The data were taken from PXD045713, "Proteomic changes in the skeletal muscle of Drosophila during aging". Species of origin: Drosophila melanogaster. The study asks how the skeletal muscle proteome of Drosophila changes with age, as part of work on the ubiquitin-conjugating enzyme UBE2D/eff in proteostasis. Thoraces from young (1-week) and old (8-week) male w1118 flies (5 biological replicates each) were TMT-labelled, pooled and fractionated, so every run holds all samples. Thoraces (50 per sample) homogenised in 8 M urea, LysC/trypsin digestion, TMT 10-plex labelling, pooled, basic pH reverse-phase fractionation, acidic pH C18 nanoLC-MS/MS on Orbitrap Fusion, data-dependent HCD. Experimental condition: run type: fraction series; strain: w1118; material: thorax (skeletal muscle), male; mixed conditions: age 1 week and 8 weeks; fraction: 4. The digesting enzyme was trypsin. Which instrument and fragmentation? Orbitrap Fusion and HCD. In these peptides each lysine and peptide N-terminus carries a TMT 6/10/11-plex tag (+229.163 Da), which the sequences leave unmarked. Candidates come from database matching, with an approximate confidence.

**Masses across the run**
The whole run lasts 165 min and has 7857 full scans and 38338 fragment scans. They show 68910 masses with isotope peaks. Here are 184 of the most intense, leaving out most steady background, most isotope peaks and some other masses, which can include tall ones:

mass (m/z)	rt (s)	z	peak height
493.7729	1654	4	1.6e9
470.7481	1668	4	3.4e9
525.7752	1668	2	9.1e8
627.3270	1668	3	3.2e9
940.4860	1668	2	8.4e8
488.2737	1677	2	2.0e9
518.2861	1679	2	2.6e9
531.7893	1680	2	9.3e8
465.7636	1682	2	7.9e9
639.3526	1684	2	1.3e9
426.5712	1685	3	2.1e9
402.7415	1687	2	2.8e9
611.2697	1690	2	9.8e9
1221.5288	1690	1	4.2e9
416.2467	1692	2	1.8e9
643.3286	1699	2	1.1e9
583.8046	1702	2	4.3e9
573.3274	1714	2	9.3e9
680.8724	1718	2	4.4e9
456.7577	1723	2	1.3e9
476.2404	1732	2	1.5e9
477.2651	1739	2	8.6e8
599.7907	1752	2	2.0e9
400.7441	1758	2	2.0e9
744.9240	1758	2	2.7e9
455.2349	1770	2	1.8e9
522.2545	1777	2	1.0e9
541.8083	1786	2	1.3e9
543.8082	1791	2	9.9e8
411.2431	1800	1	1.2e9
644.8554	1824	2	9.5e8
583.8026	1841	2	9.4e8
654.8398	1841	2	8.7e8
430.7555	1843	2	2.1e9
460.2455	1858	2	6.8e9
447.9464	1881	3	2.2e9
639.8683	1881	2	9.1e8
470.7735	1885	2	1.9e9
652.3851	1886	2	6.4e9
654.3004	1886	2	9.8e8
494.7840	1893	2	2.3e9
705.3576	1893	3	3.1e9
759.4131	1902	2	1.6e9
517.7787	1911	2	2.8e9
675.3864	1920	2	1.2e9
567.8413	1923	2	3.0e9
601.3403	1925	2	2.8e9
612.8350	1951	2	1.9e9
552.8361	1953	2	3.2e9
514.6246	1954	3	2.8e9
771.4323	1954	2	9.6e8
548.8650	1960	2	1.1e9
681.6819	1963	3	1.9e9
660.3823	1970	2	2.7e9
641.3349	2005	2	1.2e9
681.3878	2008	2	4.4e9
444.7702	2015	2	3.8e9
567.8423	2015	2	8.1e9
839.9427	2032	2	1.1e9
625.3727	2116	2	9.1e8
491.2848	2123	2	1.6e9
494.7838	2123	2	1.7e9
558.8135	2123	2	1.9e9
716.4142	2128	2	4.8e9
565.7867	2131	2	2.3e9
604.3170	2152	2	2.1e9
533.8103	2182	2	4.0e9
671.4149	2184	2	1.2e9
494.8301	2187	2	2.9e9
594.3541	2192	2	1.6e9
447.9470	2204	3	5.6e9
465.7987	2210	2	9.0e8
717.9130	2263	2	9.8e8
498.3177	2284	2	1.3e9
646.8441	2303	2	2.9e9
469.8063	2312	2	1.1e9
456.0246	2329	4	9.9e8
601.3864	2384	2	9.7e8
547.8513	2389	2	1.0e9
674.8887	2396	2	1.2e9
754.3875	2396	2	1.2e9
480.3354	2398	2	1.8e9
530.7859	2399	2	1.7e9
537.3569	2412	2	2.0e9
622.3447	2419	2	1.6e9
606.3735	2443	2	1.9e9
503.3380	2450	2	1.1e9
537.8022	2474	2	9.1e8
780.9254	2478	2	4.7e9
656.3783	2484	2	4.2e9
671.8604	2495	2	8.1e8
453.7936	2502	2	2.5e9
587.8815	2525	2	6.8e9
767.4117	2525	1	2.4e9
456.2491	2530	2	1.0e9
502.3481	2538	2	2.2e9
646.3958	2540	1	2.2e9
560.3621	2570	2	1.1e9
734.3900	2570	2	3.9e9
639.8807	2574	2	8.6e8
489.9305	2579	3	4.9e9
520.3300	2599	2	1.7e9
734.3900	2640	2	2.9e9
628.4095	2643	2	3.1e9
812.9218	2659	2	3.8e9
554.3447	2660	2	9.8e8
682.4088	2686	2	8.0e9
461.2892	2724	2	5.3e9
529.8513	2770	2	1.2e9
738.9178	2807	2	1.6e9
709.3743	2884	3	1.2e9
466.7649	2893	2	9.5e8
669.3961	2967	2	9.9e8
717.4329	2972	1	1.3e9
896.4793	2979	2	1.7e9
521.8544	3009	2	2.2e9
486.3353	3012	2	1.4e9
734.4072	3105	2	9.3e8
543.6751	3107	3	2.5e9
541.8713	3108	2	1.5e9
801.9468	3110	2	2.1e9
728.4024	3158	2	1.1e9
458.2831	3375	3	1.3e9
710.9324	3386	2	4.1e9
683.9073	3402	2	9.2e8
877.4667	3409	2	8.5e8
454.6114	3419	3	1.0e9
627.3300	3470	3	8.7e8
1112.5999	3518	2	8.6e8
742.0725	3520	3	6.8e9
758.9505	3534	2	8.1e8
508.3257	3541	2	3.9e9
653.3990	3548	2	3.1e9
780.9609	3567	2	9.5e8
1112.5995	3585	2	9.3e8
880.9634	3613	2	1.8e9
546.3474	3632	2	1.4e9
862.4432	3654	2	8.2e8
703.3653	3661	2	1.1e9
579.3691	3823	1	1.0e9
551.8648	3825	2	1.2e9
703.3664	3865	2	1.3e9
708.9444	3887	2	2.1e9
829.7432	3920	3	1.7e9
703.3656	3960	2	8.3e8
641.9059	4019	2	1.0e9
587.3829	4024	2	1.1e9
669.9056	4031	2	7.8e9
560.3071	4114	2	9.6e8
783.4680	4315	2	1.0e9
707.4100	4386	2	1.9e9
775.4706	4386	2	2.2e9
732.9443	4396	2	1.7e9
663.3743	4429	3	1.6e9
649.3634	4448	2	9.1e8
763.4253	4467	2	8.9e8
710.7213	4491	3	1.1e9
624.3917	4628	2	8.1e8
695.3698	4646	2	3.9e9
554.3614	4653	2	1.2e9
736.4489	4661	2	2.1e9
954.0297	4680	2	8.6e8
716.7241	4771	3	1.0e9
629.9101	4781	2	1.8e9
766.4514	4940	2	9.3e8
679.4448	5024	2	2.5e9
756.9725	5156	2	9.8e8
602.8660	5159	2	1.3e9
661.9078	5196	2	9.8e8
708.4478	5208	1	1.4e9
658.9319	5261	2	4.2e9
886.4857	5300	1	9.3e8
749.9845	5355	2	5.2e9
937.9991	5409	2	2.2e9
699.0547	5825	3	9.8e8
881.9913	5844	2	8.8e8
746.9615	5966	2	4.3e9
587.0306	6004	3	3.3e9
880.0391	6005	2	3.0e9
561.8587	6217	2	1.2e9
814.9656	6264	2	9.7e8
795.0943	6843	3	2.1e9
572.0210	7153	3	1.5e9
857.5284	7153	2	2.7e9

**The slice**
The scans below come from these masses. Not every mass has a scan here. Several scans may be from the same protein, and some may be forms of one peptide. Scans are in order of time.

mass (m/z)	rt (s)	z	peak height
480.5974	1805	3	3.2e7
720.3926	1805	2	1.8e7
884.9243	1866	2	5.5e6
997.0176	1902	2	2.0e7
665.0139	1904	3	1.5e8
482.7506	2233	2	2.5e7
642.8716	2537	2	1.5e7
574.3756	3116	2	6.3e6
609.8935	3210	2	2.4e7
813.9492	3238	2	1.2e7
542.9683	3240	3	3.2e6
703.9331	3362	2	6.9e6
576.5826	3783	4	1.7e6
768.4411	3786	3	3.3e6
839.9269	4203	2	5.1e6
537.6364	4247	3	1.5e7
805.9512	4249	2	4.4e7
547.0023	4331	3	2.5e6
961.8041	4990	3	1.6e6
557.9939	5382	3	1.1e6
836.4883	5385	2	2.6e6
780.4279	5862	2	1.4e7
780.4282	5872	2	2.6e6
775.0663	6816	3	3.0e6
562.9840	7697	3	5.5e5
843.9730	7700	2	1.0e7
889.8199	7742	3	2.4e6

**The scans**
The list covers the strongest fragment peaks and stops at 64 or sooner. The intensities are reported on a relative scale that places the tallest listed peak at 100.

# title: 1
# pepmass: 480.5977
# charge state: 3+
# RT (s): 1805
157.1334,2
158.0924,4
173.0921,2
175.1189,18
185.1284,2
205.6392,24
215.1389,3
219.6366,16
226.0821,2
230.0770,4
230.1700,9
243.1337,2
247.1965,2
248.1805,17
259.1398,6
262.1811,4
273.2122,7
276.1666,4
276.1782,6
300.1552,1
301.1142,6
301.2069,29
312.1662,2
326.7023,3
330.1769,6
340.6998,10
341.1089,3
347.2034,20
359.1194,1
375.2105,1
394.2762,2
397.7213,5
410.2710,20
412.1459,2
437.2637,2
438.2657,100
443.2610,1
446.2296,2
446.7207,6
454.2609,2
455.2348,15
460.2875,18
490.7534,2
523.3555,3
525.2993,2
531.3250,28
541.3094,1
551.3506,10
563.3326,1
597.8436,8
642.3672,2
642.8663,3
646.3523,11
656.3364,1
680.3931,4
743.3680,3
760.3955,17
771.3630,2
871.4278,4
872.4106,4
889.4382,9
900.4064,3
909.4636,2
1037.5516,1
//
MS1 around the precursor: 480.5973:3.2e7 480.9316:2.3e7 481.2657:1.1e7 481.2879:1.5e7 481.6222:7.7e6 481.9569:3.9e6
Peak assignments: 175.1189 y1 +R, 276.1666 y2 +T, 347.2034 y3 +A, 460.2875 y4 +I, 531.3250 y5 +A, 646.3523 y6 +D, 760.3955 y7 +N, 889.4382 y8 +E, 301.2069 b1 +A, 438.2657 b2 +H, 219.6366 b2++, 551.3506 b3 +L, 276.1782 b3++, 680.3931 b4 +E, 340.6998 b4++, 397.7213 b5++ +N, 909.4636 b6 +D, 455.2348 b6++, 490.7534 b7++ +A, 158.0924 y1-NH3, 259.1398 y2-NH3, 330.1769 y3-NH3, 443.2610 y4-NH3, 743.3680 y7-NH3, 871.4278 y8-H2O, 872.4106 y8-NH3, 446.2296 b6-H2O++, 446.7207 b6-NH3++, 273.2122 a1, 410.2710 a2, 523.3555 a3, 157.1334 AI-CO internal, 173.0921 AT internal, 185.1284 AI internal, 215.1389 LE-CO internal, 230.0770 ND internal, 243.1337 LE internal, 300.1552 DAI internal, 301.1142 NDA internal, 341.1089 END-H2O internal, 359.1194 END internal, 230.1700 cleaved tag
Proposed peptide: AHLENDAIATR
Assignment confidence: very high, 99%
Other candidates: -

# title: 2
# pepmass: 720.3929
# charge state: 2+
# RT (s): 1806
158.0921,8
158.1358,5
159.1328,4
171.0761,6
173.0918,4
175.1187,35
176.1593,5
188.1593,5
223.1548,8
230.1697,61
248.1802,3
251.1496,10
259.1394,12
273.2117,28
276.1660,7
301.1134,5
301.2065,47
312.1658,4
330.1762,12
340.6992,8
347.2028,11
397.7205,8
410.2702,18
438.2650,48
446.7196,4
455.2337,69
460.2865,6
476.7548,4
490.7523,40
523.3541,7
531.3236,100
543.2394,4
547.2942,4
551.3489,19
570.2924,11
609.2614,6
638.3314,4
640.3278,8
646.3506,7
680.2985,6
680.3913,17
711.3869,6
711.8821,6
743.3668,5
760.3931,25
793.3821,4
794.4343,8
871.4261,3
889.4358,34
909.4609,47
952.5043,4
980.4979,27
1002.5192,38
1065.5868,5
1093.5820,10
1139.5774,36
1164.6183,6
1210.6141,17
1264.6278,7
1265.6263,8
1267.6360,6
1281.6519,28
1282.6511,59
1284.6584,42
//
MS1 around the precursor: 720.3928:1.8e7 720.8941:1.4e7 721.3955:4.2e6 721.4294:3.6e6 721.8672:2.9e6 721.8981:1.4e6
Same neutral mass as scan 1, in a different charge state and at about the same time. Recurring here: that scan's y1, y2, y3, y4, y5, y6, y7 and y8.
Peak assignments: 175.1187 y1 +R, 276.1660 y2 +T, 347.2028 y3 +A, 460.2865 y4 +I, 531.3236 y5 +A, 646.3506 y6 +D, 760.3931 y7 +N, 889.4358 y8 +E, 1002.5192 y9 +L, 1139.5774 y10 +H, 570.2924 y10++, 301.2065 b1 +A, 438.2650 b2 +H, 551.3489 b3 +L, 680.3913 b4 +E, 794.4343 b5 +N, 397.7205 b5++, 909.4609 b6 +D, 455.2337 b6++, 980.4979 b7 +A, 490.7523 b7++, 1093.5820 b8 +I, 547.2942 b8++, 1164.6183 b9 +A, 158.0921 y1-NH3, 259.1394 y2-NH3, 330.1762 y3-NH3, 743.3668 y7-NH3, 871.4261 y8-H2O, 446.7196 b6-NH3++, 273.2117 a1, 410.2702 a2, 523.3541 a3, 952.5043 a7, 1065.5868 a8, 711.3869 precursor-H2O++, 711.8821 precursor-NH3++, 173.0918 AT internal, 223.1548 HL-CO internal, 251.1496 HL internal, 301.1134 NDA internal, 230.1697 cleaved tag
Proposed peptide: AHLENDAIATR
Assignment confidence: very high, 99%
Other candidates: -

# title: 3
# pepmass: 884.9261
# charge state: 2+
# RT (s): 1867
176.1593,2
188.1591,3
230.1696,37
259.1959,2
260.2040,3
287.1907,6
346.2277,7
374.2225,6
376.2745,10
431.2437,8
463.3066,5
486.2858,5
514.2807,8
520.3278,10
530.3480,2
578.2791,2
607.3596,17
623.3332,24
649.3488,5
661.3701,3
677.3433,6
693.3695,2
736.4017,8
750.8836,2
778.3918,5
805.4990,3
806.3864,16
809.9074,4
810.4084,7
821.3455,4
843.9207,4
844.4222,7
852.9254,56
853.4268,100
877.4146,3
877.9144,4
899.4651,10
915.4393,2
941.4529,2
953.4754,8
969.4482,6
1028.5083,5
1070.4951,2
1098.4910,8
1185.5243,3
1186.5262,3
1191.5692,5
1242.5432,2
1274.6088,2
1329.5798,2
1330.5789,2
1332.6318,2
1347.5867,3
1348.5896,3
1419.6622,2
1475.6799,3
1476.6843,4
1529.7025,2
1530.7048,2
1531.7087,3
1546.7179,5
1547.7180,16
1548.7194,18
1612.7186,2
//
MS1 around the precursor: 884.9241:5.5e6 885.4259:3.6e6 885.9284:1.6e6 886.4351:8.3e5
Peak assignments: 376.2745 y1 +K, 463.3066 y2 +S, 520.3278 y3 +G, 607.3596 y4 +S, 736.4017 y5 +E, 899.4651 y6 +Y, 1028.5083 y7 +E, 1191.5692 y8 +Y, 287.1907 b1 +G, 374.2225 b2 +S, 431.2437 b3 +G, 578.2791 b4 +M(+15.99), 1274.6088 y9-CH4SO, 514.2807 b4-CH4SO, 677.3433 b5-CH4SO, 806.3864 b6-CH4SO, 969.4482 b7-CH4SO, 1098.4910 b8-CH4SO, 1185.5243 b9-CH4SO, 1242.5432 b10-CH4SO, 1329.5798 b11-CH4SO, 259.1959 a1, 346.2277 a2, 852.9254 precursor-CH4SO++, 230.1696 cleaved tag, 853.4268 precursor-CH4SO++ isotope, 1186.5262 b9-CH4SO isotope, 1330.5789 b11-CH4SO isotope
Proposed peptide: GSGM(+15.99)YEYESGSK
Assignment confidence: very high, 99%
Other candidates: -

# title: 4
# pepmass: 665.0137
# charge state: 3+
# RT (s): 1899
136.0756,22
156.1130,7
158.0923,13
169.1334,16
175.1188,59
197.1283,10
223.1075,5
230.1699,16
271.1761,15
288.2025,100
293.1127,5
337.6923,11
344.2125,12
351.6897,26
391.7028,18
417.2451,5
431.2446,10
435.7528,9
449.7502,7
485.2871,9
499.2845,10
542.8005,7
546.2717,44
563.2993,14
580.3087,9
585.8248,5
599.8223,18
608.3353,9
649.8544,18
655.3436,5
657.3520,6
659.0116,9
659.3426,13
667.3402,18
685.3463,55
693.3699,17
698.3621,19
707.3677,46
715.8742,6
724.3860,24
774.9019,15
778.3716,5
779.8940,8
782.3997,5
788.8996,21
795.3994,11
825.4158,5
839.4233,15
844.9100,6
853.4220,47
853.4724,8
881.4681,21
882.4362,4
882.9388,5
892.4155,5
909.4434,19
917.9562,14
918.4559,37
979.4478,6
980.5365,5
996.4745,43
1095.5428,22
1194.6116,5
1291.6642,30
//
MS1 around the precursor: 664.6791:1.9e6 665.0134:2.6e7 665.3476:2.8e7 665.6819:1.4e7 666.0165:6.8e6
Peak assignments: 175.1188 y1 +R, 288.2025 y2 +I, 417.2451 y3 +E, 580.3087 y4 +Y, 667.3402 y5 +S, 795.3994 y6 +Q, 909.4434 y7 +N, 996.4745 y8 +S, 1095.5428 y9 +V, 1194.6116 y10 +V, 1291.6642 y11 +P, 724.3860 y12++ +R, 825.4158 y14++ +SD, 344.2125 b1 +N, 431.2446 b2 +S, 546.2717 b3 +D, 351.6897 b4++ +R, 449.7502 b6++ +PV, 499.2845 b7++ +V, 542.8005 b8++ +S, 599.8223 b9++ +N, 707.3677 b11++ +QS, 788.8996 b12++ +Y, 853.4220 b13++ +E, 158.0923 y1-NH3, 271.1761 y2-NH3, 778.3716 y6-NH3, 892.4155 y7-NH3, 979.4478 y8-NH3, 715.8742 y12-NH3++, 685.3463 b4-NH3, 782.3997 b5-NH3, 391.7028 b5-NH3++, 881.4681 b6-NH3, 980.5365 b7-NH3, 655.3436 b10-NH3++, 698.3621 b11-H2O++, 779.8940 b12-H2O++, 844.9100 b13-NH3++, 659.0116 precursor-H2O+++, 659.3426 precursor-NH3+++, 169.1334 PV-CO internal, 197.1283 PV internal, 293.1127 YE internal, 136.0756 Y immonium, 230.1699 cleaved tag
Proposed peptide: NSDRPVVSNQSYEIR
Assignment confidence: very high, 99%
Other candidates: -

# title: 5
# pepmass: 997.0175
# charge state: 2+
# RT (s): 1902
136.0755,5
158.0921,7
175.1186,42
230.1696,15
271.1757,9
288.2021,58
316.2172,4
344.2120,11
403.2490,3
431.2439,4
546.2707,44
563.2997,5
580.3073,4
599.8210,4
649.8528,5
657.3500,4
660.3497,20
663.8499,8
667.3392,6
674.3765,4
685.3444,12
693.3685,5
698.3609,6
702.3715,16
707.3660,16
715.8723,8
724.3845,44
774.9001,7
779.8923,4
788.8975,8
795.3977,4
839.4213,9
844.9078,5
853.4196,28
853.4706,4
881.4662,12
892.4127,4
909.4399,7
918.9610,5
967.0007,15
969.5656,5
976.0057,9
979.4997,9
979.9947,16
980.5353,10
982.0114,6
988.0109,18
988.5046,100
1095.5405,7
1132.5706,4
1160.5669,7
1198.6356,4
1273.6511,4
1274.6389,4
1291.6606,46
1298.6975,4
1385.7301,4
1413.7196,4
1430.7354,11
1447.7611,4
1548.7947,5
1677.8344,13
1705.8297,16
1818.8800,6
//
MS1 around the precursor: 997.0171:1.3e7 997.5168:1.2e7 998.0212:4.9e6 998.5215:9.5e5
Same neutral mass as scan 4, in a different charge state and at about the same time. Shared peaks include scan 4's y2, y4, y5, y6, y7, y9, y11 and y12++.
Peak assignments: 175.1186 y1 +R, 288.2021 y2 +I, 580.3073 y4 +YE, 667.3392 y5 +S, 795.3977 y6 +Q, 909.4399 y7 +N, 1095.5405 y9 +VS, 1291.6606 y11 +PV, 1447.7611 y12 +R, 724.3845 y12++, 344.2120 b1 +N, 431.2439 b2 +S, 546.2707 b3 +D, 702.3715 b4 +R, 1198.6356 b9, 599.8210 b9++, 663.8499 b10++ +Q, 1413.7196 b11 +S, 707.3660 b11++, 788.8975 b12++ +Y, 1705.8297 b13 +E, 853.4196 b13++, 158.0921 y1-NH3, 271.1757 y2-NH3, 892.4127 y7-NH3, 1273.6511 y11-H2O, 1274.6389 y11-NH3, 1430.7354 y12-NH3, 715.8723 y12-NH3++, 685.3444 b4-NH3, 881.4662 b6-NH3, 980.5353 b7-NH3, 698.3609 b11-H2O++, 779.8923 b12-H2O++, 844.9078 b13-NH3++, 316.2172 a1, 403.2490 a2, 674.3765 a4, 1385.7301 a11, 1677.8344 a13, 988.0109 precursor-H2O++, 988.5046 precursor-NH3++, 136.0755 Y immonium, 230.1696 cleaved tag
Proposed peptide: NSDRPVVSNQSYEIR
Assignment confidence: very high, 99%
Other candidates: -

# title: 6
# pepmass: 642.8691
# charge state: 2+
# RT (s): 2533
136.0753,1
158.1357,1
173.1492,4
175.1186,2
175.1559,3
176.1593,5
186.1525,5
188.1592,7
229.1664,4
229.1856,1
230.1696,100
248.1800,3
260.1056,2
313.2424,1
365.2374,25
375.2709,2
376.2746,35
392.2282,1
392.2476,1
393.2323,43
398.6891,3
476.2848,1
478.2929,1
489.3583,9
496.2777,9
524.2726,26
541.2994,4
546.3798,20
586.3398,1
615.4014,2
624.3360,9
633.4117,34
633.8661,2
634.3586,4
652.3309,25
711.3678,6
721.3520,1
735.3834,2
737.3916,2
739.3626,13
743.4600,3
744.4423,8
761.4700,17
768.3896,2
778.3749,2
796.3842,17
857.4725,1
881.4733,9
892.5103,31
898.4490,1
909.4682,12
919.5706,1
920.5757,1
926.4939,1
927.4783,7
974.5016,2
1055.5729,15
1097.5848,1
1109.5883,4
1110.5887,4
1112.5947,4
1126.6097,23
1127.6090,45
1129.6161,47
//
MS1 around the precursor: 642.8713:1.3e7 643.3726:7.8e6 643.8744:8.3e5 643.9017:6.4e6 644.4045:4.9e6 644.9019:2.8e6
Peak assignments: 376.2746 y1 +K, 489.3583 y2 +L, 546.3798 y3 +G, 633.4117 y4 +S, 761.4700 y5 +Q, 892.5103 y6 +M, 393.2323 b1 +Y, 524.2726 b2 +M, 652.3309 b3 +Q, 739.3626 b4 +S, 796.3842 b5 +G, 909.4682 b6 +L, 615.4014 y4-H2O, 743.4600 y5-H2O, 744.4423 y5-NH3, 721.3520 b4-H2O, 778.3749 b5-H2O, 365.2374 a1, 496.2777 a2, 624.3360 a3, 711.3678 a4, 768.3896 a5, 881.4733 a6, 633.8661 precursor-H2O++, 634.3586 precursor-NH3++, 260.1056 MQ internal, 136.0753 Y immonium, 230.1696 cleaved tag
Proposed peptide: YMQSGLK
Assignment confidence: very high, 99%
Other candidates: -

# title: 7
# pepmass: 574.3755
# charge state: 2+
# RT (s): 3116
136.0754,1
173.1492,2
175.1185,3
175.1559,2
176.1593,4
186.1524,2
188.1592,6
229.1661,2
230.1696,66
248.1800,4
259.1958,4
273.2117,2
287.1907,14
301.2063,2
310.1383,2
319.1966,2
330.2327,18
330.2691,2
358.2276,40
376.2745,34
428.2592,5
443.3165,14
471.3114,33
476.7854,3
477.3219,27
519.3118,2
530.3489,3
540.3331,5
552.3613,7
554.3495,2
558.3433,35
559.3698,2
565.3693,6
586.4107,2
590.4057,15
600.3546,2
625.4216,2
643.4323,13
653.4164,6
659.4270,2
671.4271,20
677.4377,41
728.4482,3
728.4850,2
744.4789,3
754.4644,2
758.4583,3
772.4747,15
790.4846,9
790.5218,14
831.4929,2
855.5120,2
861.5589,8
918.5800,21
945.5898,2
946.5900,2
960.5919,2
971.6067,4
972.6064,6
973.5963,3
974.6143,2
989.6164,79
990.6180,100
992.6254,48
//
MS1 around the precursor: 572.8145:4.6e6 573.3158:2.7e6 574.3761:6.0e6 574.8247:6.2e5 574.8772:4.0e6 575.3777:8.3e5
Peak assignments: 376.2745 y1 +K, 477.3219 y2 +T, 590.4057 y3 +L, 677.4377 y4 +S, 790.5218 y5 +I, 861.5589 y6 +A, 287.1907 b1 +G, 358.2276 b2 +A, 471.3114 b3 +I, 558.3433 b4 +S, 671.4271 b5 +L, 772.4747 b6 +T, 659.4270 y4-H2O, 540.3331 b4-H2O, 653.4164 b5-H2O, 754.4644 b6-H2O, 259.1958 a1, 330.2327 a2, 443.3165 a3, 530.3489 a4, 643.4323 a5, 744.4789 a6, 565.3693 precursor-H2O++, 230.1696 cleaved tag
Proposed peptide: GAISLTK
Assignment confidence: very high, 99%
Other candidates: -

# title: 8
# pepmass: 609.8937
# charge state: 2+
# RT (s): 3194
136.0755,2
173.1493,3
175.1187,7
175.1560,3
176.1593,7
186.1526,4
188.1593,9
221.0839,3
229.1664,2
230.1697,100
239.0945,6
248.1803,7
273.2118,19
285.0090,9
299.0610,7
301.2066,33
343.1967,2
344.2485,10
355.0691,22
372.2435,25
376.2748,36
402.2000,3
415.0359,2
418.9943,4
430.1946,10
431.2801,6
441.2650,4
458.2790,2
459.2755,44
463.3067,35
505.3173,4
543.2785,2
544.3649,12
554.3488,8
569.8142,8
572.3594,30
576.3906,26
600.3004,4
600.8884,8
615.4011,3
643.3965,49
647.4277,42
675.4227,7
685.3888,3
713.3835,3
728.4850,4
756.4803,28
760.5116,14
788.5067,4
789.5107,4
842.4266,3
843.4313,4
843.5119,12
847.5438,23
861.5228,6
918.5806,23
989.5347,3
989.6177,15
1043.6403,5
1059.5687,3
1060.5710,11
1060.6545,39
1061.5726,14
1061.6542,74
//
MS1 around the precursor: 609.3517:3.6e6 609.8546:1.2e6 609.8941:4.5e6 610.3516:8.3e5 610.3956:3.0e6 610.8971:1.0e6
Peak assignments: 376.2748 y1 +K, 463.3067 y2 +S, 576.3906 y3 +L, 647.4277 y4 +A, 760.5116 y5 +I, 847.5438 y6 +S, 918.5806 y7 +A, 301.2066 b1 +A, 372.2435 b2 +A, 459.2755 b3 +S, 572.3594 b4 +I, 643.3965 b5 +A, 756.4803 b6 +L, 843.5119 b7 +S, 441.2650 b3-H2O, 554.3488 b4-H2O, 273.2118 a1, 344.2485 a2, 431.2801 a3, 544.3649 a4, 615.4011 a5, 728.4850 a6, 600.8884 precursor-H2O++, 343.1967 ASIA internal, 230.1697 cleaved tag
Proposed peptide: AASIALSK
Assignment confidence: very high, 99%
Other candidates: -

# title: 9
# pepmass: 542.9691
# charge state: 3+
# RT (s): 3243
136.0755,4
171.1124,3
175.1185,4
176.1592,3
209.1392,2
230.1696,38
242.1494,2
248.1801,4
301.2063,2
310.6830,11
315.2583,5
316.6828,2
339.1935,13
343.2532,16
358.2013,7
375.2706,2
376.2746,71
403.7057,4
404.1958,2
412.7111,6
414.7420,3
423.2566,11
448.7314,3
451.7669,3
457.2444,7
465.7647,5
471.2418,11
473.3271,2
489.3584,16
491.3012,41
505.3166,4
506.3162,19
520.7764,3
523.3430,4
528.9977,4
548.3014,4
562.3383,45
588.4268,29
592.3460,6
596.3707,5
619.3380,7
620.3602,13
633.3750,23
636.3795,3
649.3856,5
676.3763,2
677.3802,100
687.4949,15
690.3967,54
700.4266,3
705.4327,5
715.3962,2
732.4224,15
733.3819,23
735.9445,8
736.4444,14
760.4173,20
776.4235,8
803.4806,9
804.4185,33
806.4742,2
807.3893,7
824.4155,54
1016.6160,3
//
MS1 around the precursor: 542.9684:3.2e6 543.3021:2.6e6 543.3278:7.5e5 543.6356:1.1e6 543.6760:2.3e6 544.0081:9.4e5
Peak assignments: 376.2746 y1 +K, 491.3012 y2 +D, 562.3383 y3 +A, 633.3750 y4 +A, 690.3967 y5 +G, 803.4806 y6 +I, 343.2532 b1 +L, 506.3162 b2 +Y, 620.3602 b3 +N, 677.3802 b4 +G, 824.4155 b5 +M(+15.99), 760.4173 b5-CH4SO, 807.3893 b5-NH3, 315.2583 a1, 649.3856 a4, 171.1124 IG internal, 242.1494 IGA internal, 136.0755 Y immonium, 230.1696 cleaved tag
Proposed peptide: LYNGM(+15.99)IGAADK
Assignment confidence: very high, 99%
Other candidates: -
Probably co-isolated: LNRPLTLSEK, charge 3, m/z 543.67; its peaks: 505.3166 y2, 592.3460 y3, 705.4327 y4, 806.4742 y5, 1016.6160 y7

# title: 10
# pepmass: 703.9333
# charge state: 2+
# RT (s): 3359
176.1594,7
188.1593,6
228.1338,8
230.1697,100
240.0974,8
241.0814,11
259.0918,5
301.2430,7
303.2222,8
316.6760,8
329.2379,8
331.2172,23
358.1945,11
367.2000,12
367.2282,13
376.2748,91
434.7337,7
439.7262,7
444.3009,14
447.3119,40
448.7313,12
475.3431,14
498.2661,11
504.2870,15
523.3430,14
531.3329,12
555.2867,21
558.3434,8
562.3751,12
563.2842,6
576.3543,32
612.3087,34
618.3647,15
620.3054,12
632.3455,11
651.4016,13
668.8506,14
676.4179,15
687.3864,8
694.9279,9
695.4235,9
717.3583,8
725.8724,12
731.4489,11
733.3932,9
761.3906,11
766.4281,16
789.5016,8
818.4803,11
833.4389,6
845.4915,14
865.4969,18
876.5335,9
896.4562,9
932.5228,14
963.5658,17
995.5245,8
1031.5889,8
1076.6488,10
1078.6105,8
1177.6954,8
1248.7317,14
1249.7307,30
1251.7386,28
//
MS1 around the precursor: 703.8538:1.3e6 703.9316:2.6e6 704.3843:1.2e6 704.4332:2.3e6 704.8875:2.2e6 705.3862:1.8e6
Peak assignments: 376.2748 y1 +K, 475.3431 y2 +V, 562.3751 y3 +S, 676.4179 y4 +N, 789.5016 y5 +L, 876.5335 y6 +S, 963.5658 y7 +S, 1076.6488 y8 +L, 331.2172 b1 +T, 444.3009 b2 +L, 531.3329 b3 +S, 618.3647 b4 +S, 731.4489 b5 +L, 845.4915 b6 +N, 932.5228 b7 +S, 1031.5889 b8 +V, 303.2222 a1, 694.9279 precursor-H2O++, 695.4235 precursor-NH3++, 230.1697 cleaved tag
Proposed peptide: TLSSLNSVK
Assignment confidence: very high, 99%
Other candidates: -

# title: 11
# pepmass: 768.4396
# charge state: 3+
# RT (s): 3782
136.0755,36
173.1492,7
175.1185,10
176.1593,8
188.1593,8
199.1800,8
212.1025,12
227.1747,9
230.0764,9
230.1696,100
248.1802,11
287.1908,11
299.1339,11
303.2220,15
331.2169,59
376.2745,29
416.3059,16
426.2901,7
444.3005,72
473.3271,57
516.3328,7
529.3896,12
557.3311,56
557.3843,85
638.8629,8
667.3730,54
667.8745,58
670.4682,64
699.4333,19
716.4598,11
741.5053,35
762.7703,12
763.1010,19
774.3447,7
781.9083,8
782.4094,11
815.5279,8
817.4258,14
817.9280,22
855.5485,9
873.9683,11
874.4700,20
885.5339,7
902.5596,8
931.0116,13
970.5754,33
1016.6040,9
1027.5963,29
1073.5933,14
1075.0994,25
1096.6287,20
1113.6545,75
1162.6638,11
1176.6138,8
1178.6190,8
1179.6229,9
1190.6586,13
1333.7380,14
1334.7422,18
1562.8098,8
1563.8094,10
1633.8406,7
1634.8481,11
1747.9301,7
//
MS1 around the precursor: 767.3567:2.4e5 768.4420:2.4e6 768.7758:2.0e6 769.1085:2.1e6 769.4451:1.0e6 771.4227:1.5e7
Peak assignments: 376.2745 y1 +K, 473.3271 y2 +P, 716.4598 y4 +SR, 815.5279 y5 +V, 902.5596 y6 +S, 1016.6040 y7 +N, 1113.6545 y8 +P, 557.3311 y8++, 638.8629 y9++ +Y, 1333.7380 y10 +G, 667.3730 y10++, 1562.8098 y12 +ND, 781.9083 y12++, 1633.8406 y13 +A, 817.4258 y13++, 873.9683 y14++ +L, 331.2169 b1 +T, 444.3005 b2 +I, 557.3843 b3 +I, 670.4682 b4 +L, 741.5053 b5 +A, 855.5485 b6 +N, 970.5754 b7 +D, 1027.5963 b8 +G, 1190.6586 b9 +Y, 699.4333 y4-NH3, 885.5339 y6-NH3, 1096.6287 y8-NH3, 426.2901 b2-H2O, 303.2220 a1, 416.3059 a2, 529.3896 a3, 1162.6638 a9, 762.7703 precursor-NH3+++, 199.1800 II-CO internal, 212.1025 PN internal, 227.1747 II internal, 230.0764 ND internal, 299.1339 PNS internal, 136.0755 Y immonium, 230.1696 cleaved tag, 667.8745 y10++ isotope, 763.1010 precursor-NH3+++ isotope, 782.4094 y12++ isotope, 817.9280 y13++ isotope, 874.4700 y14++ isotope, 1334.7422 y10 isotope, 1563.8094 y12 isotope, 1634.8481 y13 isotope
Proposed peptide: TIILANDGYPNSVSRPK
Assignment confidence: very high, 99%
Other candidates: -

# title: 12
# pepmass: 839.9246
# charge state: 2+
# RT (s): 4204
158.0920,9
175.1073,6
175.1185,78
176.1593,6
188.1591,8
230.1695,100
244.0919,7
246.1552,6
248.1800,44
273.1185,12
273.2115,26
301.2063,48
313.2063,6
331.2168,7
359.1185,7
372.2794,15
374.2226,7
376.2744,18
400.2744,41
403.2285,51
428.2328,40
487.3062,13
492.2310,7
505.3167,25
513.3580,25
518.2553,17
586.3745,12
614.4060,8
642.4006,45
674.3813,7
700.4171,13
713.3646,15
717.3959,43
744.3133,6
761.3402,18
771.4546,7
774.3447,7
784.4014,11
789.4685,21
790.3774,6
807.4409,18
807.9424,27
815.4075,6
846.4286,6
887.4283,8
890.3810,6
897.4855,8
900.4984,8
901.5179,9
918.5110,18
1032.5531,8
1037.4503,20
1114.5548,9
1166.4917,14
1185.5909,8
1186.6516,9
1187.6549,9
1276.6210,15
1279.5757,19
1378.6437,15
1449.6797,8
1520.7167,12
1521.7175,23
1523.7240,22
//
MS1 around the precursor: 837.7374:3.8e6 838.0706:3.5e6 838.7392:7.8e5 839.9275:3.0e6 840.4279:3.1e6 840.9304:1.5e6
Peak assignments: 175.1185 y1 +R, 403.2285 y3 +ID, 518.2553 y4 +D, 761.3402 y6 +NE, 890.3810 y7 +E, 1037.4503 y8 +F, 1166.4917 y9 +E, 1279.5757 y10 +L, 1378.6437 y11 +V, 301.2063 b1 +A, 400.2744 b2 +V, 513.3580 b3 +L, 642.4006 b4 +E, 789.4685 b5 +F, 918.5110 b6 +E, 1032.5531 b7 +N, 1276.6210 b9 +ED, 158.0920 y1-NH3, 273.1185 y2-NH3, 744.3133 y6-NH3, 771.4546 b5-H2O, 900.4984 b6-H2O, 273.2115 a1, 372.2794 a2, 614.4060 a4, 244.0919 EN internal, 359.1185 NED internal, 230.1695 cleaved tag
Proposed peptide: AVLEFENEDIDR
Assignment confidence: very high, 99%
Other candidates: -

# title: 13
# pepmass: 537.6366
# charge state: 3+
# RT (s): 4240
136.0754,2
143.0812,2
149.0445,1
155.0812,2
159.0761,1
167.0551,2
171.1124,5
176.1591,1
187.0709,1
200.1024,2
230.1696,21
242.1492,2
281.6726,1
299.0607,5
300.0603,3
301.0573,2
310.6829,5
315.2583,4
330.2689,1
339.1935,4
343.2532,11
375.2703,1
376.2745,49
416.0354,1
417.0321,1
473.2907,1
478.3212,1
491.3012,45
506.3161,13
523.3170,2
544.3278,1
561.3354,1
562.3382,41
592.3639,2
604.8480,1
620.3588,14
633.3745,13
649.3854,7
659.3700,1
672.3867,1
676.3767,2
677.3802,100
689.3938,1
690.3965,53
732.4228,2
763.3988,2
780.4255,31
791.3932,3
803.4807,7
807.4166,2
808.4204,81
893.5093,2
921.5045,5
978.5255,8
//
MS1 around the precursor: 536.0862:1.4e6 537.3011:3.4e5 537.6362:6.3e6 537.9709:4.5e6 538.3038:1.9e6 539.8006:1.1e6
Compared with scan 9, the neutral mass is about 16.00 Da lighter. The peaks in common include scan 9's b3, b4, y1, y2, y3, y4, y5 and y6. Shifted by that mass: scan 9's b5 to 808.4204.
Peak assignments: 376.2745 y1 +K, 491.3012 y2 +D, 562.3382 y3 +A, 281.6726 y3++, 633.3745 y4 +A, 690.3965 y5 +G, 803.4807 y6 +I, 343.2532 b1 +L, 506.3161 b2 +Y, 620.3588 b3 +N, 677.3802 b4 +G, 808.4204 b5 +M, 921.5045 b6 +I, 978.5255 b7 +G, 473.2907 y2-H2O, 544.3278 y3-H2O, 672.3867 y5-H2O, 659.3700 b4-H2O, 791.3932 b5-NH3, 315.2583 a1, 478.3212 a2, 592.3639 a3, 649.3854 a4, 780.4255 a5, 893.5093 a6, 143.0812 AA internal, 159.0761 AD-CO internal, 171.1124 IG internal, 187.0709 AD internal, 200.1024 GAA internal, 242.1492 IGA internal, 136.0754 Y immonium, 230.1696 cleaved tag
Proposed peptide: LYNGMIGAADK
Assignment confidence: very high, 99%
Other candidates: -

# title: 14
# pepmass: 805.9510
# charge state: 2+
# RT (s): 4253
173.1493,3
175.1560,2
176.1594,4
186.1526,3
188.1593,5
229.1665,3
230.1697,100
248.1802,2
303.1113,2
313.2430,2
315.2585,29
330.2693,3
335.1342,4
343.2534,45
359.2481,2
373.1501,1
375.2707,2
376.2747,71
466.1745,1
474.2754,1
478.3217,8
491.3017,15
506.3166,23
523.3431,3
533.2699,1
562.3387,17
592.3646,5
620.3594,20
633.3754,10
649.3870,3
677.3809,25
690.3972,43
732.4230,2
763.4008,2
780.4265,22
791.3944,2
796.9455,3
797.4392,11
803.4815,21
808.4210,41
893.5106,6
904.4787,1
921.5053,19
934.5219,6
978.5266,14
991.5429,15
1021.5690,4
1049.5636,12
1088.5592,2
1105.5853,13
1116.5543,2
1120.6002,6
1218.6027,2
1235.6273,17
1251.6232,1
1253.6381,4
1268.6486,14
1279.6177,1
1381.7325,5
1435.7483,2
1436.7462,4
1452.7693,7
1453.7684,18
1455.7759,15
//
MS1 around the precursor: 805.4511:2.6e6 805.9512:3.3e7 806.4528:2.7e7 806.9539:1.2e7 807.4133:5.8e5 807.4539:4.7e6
The same neutral mass as scan 13, in a different charge state and at about the same time. The peaks in common include that scan's b6, b7, y1, y2, y3, y4, y5 and y6.
Peak assignments: 376.2747 y1 +K, 491.3017 y2 +D, 562.3387 y3 +A, 633.3754 y4 +A, 690.3972 y5 +G, 803.4815 y6 +I, 934.5219 y7 +M, 991.5429 y8 +G, 1105.5853 y9 +N, 1268.6486 y10 +Y, 343.2534 b1 +L, 506.3166 b2 +Y, 620.3594 b3 +N, 677.3809 b4 +G, 808.4210 b5 +M, 921.5053 b6 +I, 978.5266 b7 +G, 1049.5636 b8 +A, 1120.6002 b9 +A, 1235.6273 b10 +D, 359.2481 y1-NH3, 474.2754 y2-NH3, 1088.5592 y9-NH3, 1251.6232 y10-NH3, 791.3944 b5-NH3, 904.4787 b6-NH3, 1218.6027 b10-NH3, 315.2585 a1, 478.3217 a2, 592.3646 a3, 649.3870 a4, 780.4265 a5, 893.5106 a6, 1021.5690 a8, 796.9455 precursor-H2O++, 797.4392 precursor-NH3++, 303.1113 NGM internal, 335.1342 YNG internal, 466.1745 YNGM internal, 230.1697 cleaved tag
Proposed peptide: LYNGMIGAADK
Assignment confidence: very high, 99%
Other candidates: -

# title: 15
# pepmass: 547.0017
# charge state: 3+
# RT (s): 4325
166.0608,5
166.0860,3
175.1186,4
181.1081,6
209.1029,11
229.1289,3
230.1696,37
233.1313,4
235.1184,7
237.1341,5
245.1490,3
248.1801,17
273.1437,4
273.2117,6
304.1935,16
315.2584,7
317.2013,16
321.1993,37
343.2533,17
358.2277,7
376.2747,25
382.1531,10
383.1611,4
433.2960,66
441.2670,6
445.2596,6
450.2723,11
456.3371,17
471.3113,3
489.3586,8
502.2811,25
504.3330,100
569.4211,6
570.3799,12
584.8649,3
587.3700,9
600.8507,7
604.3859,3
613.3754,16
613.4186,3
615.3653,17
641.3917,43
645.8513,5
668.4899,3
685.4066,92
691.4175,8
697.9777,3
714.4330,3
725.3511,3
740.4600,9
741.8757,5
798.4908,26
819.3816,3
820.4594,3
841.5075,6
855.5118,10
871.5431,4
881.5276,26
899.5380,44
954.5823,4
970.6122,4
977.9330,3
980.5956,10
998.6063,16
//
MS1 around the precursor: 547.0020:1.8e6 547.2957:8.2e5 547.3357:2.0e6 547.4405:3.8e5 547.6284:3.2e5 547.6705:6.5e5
Peak assignments: 376.2747 y1 +K, 740.4600 y4 +LNH, 841.5075 y5 +T, 343.2533 b1 +L, 456.3371 b2 +I, 798.4908 b6, 899.5380 b7 +T, 881.5276 b7-H2O, 315.2584 a1, 871.5431 a7, 230.1696 cleaved tag
Proposed peptide: LIDVAGTLNHK
Assignment confidence: low, 55%
Other candidates: none of these (low, 45%)

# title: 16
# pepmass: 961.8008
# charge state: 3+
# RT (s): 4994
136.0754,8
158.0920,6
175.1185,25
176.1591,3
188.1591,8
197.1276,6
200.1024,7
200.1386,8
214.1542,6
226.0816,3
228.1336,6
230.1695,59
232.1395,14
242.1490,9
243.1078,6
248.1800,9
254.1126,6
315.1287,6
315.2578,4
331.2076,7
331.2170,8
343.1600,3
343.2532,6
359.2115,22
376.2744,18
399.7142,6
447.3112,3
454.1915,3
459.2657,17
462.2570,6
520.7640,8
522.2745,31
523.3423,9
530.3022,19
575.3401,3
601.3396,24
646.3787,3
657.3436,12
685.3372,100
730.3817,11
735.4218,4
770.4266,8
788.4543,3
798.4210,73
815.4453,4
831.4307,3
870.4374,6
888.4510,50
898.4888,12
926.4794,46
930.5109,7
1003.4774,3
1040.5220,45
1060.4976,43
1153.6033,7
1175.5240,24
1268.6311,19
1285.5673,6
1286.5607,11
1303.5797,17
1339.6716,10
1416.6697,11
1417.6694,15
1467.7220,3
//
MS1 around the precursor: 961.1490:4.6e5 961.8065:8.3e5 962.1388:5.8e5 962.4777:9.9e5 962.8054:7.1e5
Peak assignments: 175.1185 y1 +R, 232.1395 y2 +G, 331.2076 y3 +V, 459.2657 y5 +GA, 530.3022 y6 +A, 601.3396 y7 +A, 730.3817 y8 +E, 831.4307 y9 +T, 888.4510 y10 +G, 1003.4774 y11 +D, 1060.4976 y12 +G, 1175.5240 y13 +D, 1303.5797 y14 +Q, 1416.6697 y15 +L, 359.2115 b1 +E, 522.2745 b2 +Y, 685.3372 b3 +Y, 798.4210 b4 +I, 926.4794 b5 +Q, 1040.5220 b6 +N, 1153.6033 b7 +I, 1268.6311 b8 +D, 1339.6716 b9 +A, 1467.7220 b10 +Q, 158.0920 y1-NH3, 870.4374 y10-H2O, 1285.5673 y14-H2O, 1286.5607 y14-NH3, 331.2170 a1, 657.3436 a3, 770.4266 a4, 898.4888 a5, 200.1024 AQ internal, 200.1386 NI-CO internal, 214.1542 IQ-CO internal, 228.1336 NI internal, 242.1490 IQ internal, 243.1078 QN internal, 315.1287 DAQ internal, 343.1600 NID internal, 136.0754 Y immonium, 230.1695 cleaved tag, 1417.6694 y15 isotope
Proposed peptide: EYYIQNIDAQLQDGDGTEAAGAVGR
Assignment confidence: very high, 99%
Other candidates: -

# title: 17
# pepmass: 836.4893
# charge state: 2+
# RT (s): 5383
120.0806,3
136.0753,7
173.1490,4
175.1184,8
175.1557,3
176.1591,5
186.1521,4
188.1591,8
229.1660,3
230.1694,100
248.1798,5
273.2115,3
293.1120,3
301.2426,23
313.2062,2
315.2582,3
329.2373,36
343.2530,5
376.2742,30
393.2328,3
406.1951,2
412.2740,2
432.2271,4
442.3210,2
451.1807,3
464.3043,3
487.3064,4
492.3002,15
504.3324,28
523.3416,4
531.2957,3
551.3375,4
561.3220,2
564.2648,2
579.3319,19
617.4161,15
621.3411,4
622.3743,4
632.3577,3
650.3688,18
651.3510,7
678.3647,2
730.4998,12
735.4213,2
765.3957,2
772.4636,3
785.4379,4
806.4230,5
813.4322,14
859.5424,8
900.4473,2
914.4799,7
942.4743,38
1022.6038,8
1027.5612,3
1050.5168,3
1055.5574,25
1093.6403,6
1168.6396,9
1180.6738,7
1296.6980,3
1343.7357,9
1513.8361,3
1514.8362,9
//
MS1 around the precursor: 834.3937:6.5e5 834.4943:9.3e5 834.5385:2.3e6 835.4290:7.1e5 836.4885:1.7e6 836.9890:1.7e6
Peak assignments: 376.2742 y1 +K, 504.3324 y2 +Q, 617.4161 y3 +I, 730.4998 y4 +L, 859.5424 y5 +E, 1022.6038 y6 +Y, 1093.6403 y7 +A, 1180.6738 y8 +S, 1343.7357 y9 +Y, 329.2373 b1 +V, 492.3002 b2 +Y, 579.3319 b3 +S, 650.3688 b4 +A, 813.4322 b5 +Y, 942.4743 b6 +E, 1055.5574 b7 +L, 1168.6396 b8 +I, 1296.6980 b9 +Q, 487.3064 y2-NH3, 561.3220 b3-H2O, 632.3577 b4-H2O, 301.2426 a1, 464.3043 a2, 551.3375 a3, 622.3743 a4, 785.4379 a5, 914.4799 a6, 1027.5612 a7, 293.1120 YE internal, 406.1951 YEL internal, 451.1807 SAYE internal, 136.0753 Y immonium, 230.1694 cleaved tag
Proposed peptide: VYSAYELIQK
Assignment confidence: very high, 99%
Other candidates: -

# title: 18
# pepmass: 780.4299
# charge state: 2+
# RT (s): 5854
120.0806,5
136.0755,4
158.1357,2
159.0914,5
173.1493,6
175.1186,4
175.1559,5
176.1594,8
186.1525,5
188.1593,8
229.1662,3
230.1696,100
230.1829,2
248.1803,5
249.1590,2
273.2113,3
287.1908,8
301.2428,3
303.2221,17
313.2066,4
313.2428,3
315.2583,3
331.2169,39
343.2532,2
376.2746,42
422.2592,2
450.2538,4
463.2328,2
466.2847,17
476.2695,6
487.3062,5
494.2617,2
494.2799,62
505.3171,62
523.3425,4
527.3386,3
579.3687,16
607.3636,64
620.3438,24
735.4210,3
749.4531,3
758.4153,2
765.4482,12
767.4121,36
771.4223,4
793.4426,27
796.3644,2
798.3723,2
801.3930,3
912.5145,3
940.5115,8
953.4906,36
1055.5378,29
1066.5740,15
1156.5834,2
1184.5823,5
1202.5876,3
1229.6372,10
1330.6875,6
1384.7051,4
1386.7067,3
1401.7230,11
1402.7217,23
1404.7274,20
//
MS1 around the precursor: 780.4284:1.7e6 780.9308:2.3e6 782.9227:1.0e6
Peak assignments: 376.2746 y1 +K, 505.3171 y2 +E, 620.3438 y3 +D, 767.4121 y4 +F, 953.4906 y5 +W, 1066.5740 y6 +L, 1229.6372 y7 +Y, 331.2169 b1 +T, 494.2799 b2 +Y, 607.3636 b3 +L, 793.4426 b4 +W, 940.5115 b5 +F, 1055.5378 b6 +D, 1184.5823 b7 +E, 487.3062 y2-H2O, 476.2695 b2-H2O, 303.2221 a1, 466.2847 a2, 579.3687 a3, 765.4482 a4, 912.5145 a5, 1156.5834 a7, 771.4223 precursor-H2O++, 463.2328 YLW internal, 120.0806 F immonium, 136.0755 Y immonium, 159.0914 W immonium, 230.1696 cleaved tag
Proposed peptide: TYLWFDEK
Assignment confidence: very high, 99%
Other candidates: -

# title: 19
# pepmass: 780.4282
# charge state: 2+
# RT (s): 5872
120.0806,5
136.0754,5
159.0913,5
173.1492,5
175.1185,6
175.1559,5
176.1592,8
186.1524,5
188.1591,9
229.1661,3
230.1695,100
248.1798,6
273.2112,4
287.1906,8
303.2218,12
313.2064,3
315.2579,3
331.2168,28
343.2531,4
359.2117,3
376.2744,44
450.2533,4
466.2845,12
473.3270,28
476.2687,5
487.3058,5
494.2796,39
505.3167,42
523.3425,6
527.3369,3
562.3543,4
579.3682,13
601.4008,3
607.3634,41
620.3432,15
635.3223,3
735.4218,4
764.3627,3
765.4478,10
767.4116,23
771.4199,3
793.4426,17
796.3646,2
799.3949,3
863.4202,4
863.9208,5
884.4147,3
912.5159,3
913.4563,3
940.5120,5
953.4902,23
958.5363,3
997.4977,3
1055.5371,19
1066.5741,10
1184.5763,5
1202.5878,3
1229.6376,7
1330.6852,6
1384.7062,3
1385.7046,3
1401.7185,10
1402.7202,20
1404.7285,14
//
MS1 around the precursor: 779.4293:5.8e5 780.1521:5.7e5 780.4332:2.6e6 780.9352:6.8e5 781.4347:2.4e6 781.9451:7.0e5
The same precursor as scan 18 and at about the same time. Shared peaks include scan 18's b7, y1, y2, y3, y4, y5, y6 and y7.
Peak assignments: 376.2744 y1 +K, 505.3167 y2 +E, 620.3432 y3 +D, 767.4116 y4 +F, 953.4902 y5 +W, 1066.5741 y6 +L, 1229.6376 y7 +Y, 331.2168 b1 +T, 494.2796 b2 +Y, 607.3634 b3 +L, 793.4426 b4 +W, 940.5120 b5 +F, 1055.5371 b6 +D, 1184.5763 b7 +E, 487.3058 y2-H2O, 476.2687 b2-H2O, 303.2218 a1, 466.2845 a2, 579.3682 a3, 765.4478 a4, 912.5159 a5, 771.4199 precursor-H2O++, 120.0806 F immonium, 136.0754 Y immonium, 159.0913 W immonium, 230.1695 cleaved tag
Proposed peptide: TYLWFDEK
Assignment confidence: very high, 99%
Other candidates: -

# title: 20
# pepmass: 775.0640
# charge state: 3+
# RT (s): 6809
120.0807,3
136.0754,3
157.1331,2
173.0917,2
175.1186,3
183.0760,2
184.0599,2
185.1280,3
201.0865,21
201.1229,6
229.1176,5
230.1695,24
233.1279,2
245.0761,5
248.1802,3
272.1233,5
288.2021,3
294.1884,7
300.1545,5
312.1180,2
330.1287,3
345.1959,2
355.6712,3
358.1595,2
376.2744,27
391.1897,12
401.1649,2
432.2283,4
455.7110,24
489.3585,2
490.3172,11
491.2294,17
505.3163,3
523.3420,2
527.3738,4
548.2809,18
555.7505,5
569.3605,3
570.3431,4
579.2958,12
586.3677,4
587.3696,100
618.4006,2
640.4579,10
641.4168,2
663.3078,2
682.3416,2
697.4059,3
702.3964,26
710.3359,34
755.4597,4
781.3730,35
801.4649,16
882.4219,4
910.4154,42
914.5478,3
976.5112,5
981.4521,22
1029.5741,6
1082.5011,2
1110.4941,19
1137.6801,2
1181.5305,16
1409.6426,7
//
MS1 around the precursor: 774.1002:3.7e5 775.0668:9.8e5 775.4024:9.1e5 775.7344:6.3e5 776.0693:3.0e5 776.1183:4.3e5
Peak assignments: 376.2744 y1 +K, 490.3172 y2 +N, 587.3696 y3 +P, 294.1884 y3++, 702.3964 y4 +D, 801.4649 y5 +V, 914.5478 y6 +I, 1029.5741 y7 +D, 345.1959 b1 +D, 432.2283 b2 +S, 579.2958 b3 +F, 710.3359 b4 +M, 781.3730 b5 +A, 910.4154 b6 +E, 981.4521 b7 +A, 1110.4941 b8 +E, 1181.5305 b9 +A, 1409.6426 b11 +ID, 569.3605 y3-H2O, 570.3431 y3-NH3, 682.3416 a4, 882.4219 a6, 1082.5011 a8, 157.1331 AI-CO internal, 173.0917 AE-CO internal, 183.0760 AE-H2O internal, 185.1280 AI internal, 201.0865 AE internal, 201.1229 ID-CO internal, 229.1176 ID internal, 272.1233 AEA internal, 300.1545 AID internal, 312.1180 EAE-H2O internal, 330.1287 EAE internal, 401.1649 AEAE internal, 120.0807 F immonium, 230.1695 cleaved tag
Proposed peptide: DSFMAEAEAIDIVDPNK
Assignment confidence: very high, 99%
Other candidates: -

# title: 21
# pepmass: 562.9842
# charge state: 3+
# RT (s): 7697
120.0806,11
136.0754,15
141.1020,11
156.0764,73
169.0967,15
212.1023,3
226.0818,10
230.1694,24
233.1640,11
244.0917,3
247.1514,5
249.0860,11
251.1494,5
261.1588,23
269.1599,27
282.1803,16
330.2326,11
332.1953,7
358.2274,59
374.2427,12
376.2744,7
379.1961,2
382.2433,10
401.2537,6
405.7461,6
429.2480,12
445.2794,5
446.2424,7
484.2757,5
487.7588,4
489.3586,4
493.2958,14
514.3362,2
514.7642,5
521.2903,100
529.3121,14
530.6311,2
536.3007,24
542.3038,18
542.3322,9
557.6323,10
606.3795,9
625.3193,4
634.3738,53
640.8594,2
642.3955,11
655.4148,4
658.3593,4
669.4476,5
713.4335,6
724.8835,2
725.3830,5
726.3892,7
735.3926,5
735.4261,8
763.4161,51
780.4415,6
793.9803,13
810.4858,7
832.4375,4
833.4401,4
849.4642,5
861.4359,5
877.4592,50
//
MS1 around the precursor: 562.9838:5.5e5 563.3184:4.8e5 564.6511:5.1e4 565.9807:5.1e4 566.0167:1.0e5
Peak assignments: 156.0764 y1 +H, 269.1599 y2 +L, 382.2433 y3 +L, 529.3121 y4 +F, 642.3955 y5 +L, 713.4335 y6 +A, 810.4858 y7 +P, 405.7461 y7++, 358.2274 b1 +Q, 521.2903 b2 +Y, 634.3738 b3 +L, 763.4161 b4 +E, 877.4592 b5 +N, 251.1494 y2-H2O, 330.2326 a1, 493.2958 a2, 606.3795 a3, 735.4261 a4, 849.4642 a5, 141.1020 PA-CO internal, 169.0967 PA internal, 212.1023 NP internal, 226.0818 EN-H2O internal, 233.1640 LF-CO internal, 244.0917 EN internal, 261.1588 LF internal, 282.1803 PAL internal, 332.1953 ALF internal, 374.2427 LFL internal, 429.2480 PALF internal, 445.2794 ALFL internal, 542.3322 PALFL internal, 655.4148 PALFLL internal, 120.0806 F immonium, 136.0754 Y immonium, 230.1694 cleaved tag
Proposed peptide: QYLENPALFLLH
Assignment confidence: very high, 99%
Other candidates: -

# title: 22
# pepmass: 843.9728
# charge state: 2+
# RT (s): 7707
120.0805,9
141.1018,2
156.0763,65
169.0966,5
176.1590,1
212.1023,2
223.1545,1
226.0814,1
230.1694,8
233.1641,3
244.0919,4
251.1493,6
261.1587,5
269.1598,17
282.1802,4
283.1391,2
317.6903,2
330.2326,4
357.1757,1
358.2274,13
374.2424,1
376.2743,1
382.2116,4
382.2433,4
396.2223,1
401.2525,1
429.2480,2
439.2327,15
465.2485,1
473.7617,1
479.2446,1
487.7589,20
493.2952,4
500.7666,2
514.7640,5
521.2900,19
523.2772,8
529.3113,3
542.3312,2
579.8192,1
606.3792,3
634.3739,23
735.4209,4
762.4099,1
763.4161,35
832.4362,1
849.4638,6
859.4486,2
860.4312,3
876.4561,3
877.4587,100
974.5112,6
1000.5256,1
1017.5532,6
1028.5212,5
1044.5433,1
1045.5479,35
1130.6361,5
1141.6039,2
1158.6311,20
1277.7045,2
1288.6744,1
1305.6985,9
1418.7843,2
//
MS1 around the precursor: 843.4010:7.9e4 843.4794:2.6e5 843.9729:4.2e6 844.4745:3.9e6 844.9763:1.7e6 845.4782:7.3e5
Same neutral mass as scan 21, at another charge and at about the same time. Shared peaks include that scan's b2, b3, b4, b5, y1, y2, y3 and y4.
Peak assignments: 156.0763 y1 +H, 269.1598 y2 +L, 382.2433 y3 +L, 529.3113 y4 +F, 358.2274 b1 +Q, 521.2900 b2 +Y, 634.3739 b3 +L, 763.4161 b4 +E, 877.4587 b5 +N, 974.5112 b6 +P, 1045.5479 b7 +A, 1158.6311 b8 +L, 1305.6985 b9 +F, 1418.7843 b10 +L, 251.1493 y2-H2O, 859.4486 b5-H2O, 860.4312 b5-NH3, 1028.5212 b7-NH3, 1141.6039 b8-NH3, 1288.6744 b9-NH3, 330.2326 a1, 493.2952 a2, 606.3792 a3, 735.4209 a4, 849.4638 a5, 1017.5532 a7, 1130.6361 a8, 1277.7045 a9, 141.1018 PA-CO internal, 169.0966 PA internal, 212.1023 NP internal, 226.0814 EN-H2O internal, 233.1641 LF-CO internal, 244.0919 EN internal, 261.1587 LF internal, 282.1802 PAL internal, 283.1391 NPA internal, 357.1757 LEN internal, 374.2424 LFL internal, 396.2223 NPAL internal, 429.2480 PALF internal, 542.3312 PALFL internal, 120.0805 F immonium, 230.1694 cleaved tag
Proposed peptide: QYLENPALFLLH
Assignment confidence: very high, 99%
Other candidates: -

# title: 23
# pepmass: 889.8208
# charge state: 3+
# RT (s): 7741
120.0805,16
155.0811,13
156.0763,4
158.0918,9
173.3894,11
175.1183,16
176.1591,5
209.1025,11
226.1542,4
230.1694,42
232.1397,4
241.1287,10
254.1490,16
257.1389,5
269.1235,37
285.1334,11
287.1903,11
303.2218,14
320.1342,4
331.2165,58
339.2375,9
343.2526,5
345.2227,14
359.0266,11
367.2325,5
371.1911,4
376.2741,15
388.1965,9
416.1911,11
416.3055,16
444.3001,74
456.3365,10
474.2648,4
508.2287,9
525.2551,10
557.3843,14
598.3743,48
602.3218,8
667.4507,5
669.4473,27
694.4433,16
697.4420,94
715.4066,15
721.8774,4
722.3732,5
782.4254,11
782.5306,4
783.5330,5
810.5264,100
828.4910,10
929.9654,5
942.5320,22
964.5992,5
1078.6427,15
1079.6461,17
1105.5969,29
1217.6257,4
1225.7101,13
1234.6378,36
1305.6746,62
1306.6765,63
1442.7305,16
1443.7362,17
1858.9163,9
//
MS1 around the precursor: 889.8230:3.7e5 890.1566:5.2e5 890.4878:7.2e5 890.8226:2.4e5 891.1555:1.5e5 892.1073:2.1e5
Peak assignments: 175.1183 y1 +R, 232.1397 y2 +G, 345.2227 y3 +L, 474.2648 y4 +E, 602.3218 y5 +Q, 715.4066 y6 +L, 828.4910 y7 +L, 942.5320 y8 +N, 1105.5969 y9 +Y, 1234.6378 y10 +E, 1305.6746 y11 +A, 1442.7305 y12 +H, 721.8774 y12++, 331.2165 b1 +T, 444.3001 b2 +L, 598.3743 b4 +PG, 697.4420 b5 +V, 810.5264 b6 +L, 964.5992 b8 +PG, 1078.6427 b9 +N, 1225.7101 b10 +F, 158.0918 y1-NH3, 303.2218 a1, 416.3055 a2, 669.4473 a5, 782.5306 a6, 155.0811 PG internal, 209.1025 HA internal, 254.1490 PGV internal, 257.1389 FH-CO internal, 269.1235 PGN internal, 285.1334 FH internal, 367.2325 LPGV internal, 371.1911 LQE internal, 416.1911 PGNF internal, 120.0805 F immonium, 230.1694 cleaved tag, 722.3732 y12++ isotope, 1079.6461 b9 isotope, 1306.6765 y11 isotope, 1443.7362 y12 isotope
Proposed peptide: TLPGVLPGNFHAEYNLLQELGR
Assignment confidence: very high, 99%
Other candidates: -

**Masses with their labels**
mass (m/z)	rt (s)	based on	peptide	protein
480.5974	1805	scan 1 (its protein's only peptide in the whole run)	AHLENDAIATR	wol (rests on one peptide)
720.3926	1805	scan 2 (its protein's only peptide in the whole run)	AHLENDAIATR	wol (rests on one peptide)
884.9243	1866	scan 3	GSGM(+15.99)YEYESGSK	Uncharacterized protein, isoform C (Q0E980)
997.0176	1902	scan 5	NSDRPVVSNQSYEIR	Uncharacterized protein, isoform C (Q0E980)
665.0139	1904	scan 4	NSDRPVVSNQSYEIR	Uncharacterized protein, isoform C (Q0E980)
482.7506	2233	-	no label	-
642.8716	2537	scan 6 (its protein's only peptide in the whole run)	YMQSGLK	Usp14 (rests on one peptide)
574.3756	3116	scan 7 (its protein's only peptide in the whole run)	GAISLTK	cert (rests on one peptide)
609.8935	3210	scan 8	AASIALSK	Dbct
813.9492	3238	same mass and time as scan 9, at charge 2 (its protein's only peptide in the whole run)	LYNGM(+15.99)IGAADK	Mpc2a (rests on one peptide)
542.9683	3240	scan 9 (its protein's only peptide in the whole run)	LYNGM(+15.99)IGAADK	Mpc2a (rests on one peptide)
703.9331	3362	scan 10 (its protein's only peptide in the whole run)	TLSSLNSVK	Bruce (rests on one peptide)
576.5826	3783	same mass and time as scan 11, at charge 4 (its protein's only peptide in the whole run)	TIILANDGYPNSVSRPK	mgl (rests on one peptide)
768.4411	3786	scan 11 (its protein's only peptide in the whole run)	TIILANDGYPNSVSRPK	mgl (rests on one peptide)
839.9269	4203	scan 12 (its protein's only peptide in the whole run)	AVLEFENEDIDR	Gnf1 (rests on one peptide)
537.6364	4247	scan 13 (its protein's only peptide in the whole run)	LYNGMIGAADK	Mpc2a (rests on one peptide)
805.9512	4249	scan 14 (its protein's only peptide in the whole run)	LYNGMIGAADK	Mpc2a (rests on one peptide)
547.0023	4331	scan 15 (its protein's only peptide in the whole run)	LIDVAGTLNHK (uncertain)	Carboxylesterase type B domain-containing protein (Q9VLJ2), if the peptide is right (rests on one peptide)
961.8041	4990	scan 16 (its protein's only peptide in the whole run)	EYYIQNIDAQLQDGDGTEAAGAVGR	Pre-mRNA-splicing factor RBM22 (Q95RB1) (rests on one peptide)
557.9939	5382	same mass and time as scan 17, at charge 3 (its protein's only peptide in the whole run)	VYSAYELIQK	LD12611p (Q86B83) (rests on one peptide)
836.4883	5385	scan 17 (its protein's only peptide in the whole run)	VYSAYELIQK	LD12611p (Q86B83) (rests on one peptide)
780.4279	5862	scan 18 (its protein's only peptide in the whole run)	TYLWFDEK	Mob2 (rests on one peptide)
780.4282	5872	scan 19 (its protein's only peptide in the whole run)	TYLWFDEK	Mob2 (rests on one peptide)
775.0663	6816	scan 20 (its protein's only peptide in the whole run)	DSFMAEAEAIDIVDPNK	Spn2-RA (rests on one peptide)
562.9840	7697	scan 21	QYLENPALFLLH	Dbct
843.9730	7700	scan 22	QYLENPALFLLH	Dbct
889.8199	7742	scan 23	TLPGVLPGNFHAEYNLLQELGR	S6kII

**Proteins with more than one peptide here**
- Scans 3, 4 and 5: 2 peptides of Uncharacterized protein, isoform C (Dmel\CG8547, Q0E980). These scans cover residues 306-320 and 580-591 of its 618 residues.
- Scans 8, 21 and 22: 2 peptides of Dihydrolipoamide acetyltransferase component of pyruvate dehydrogenase complex (Dbct, Q9VXY3). These scans cover residues 296-303 and 451-462 of its 462 residues.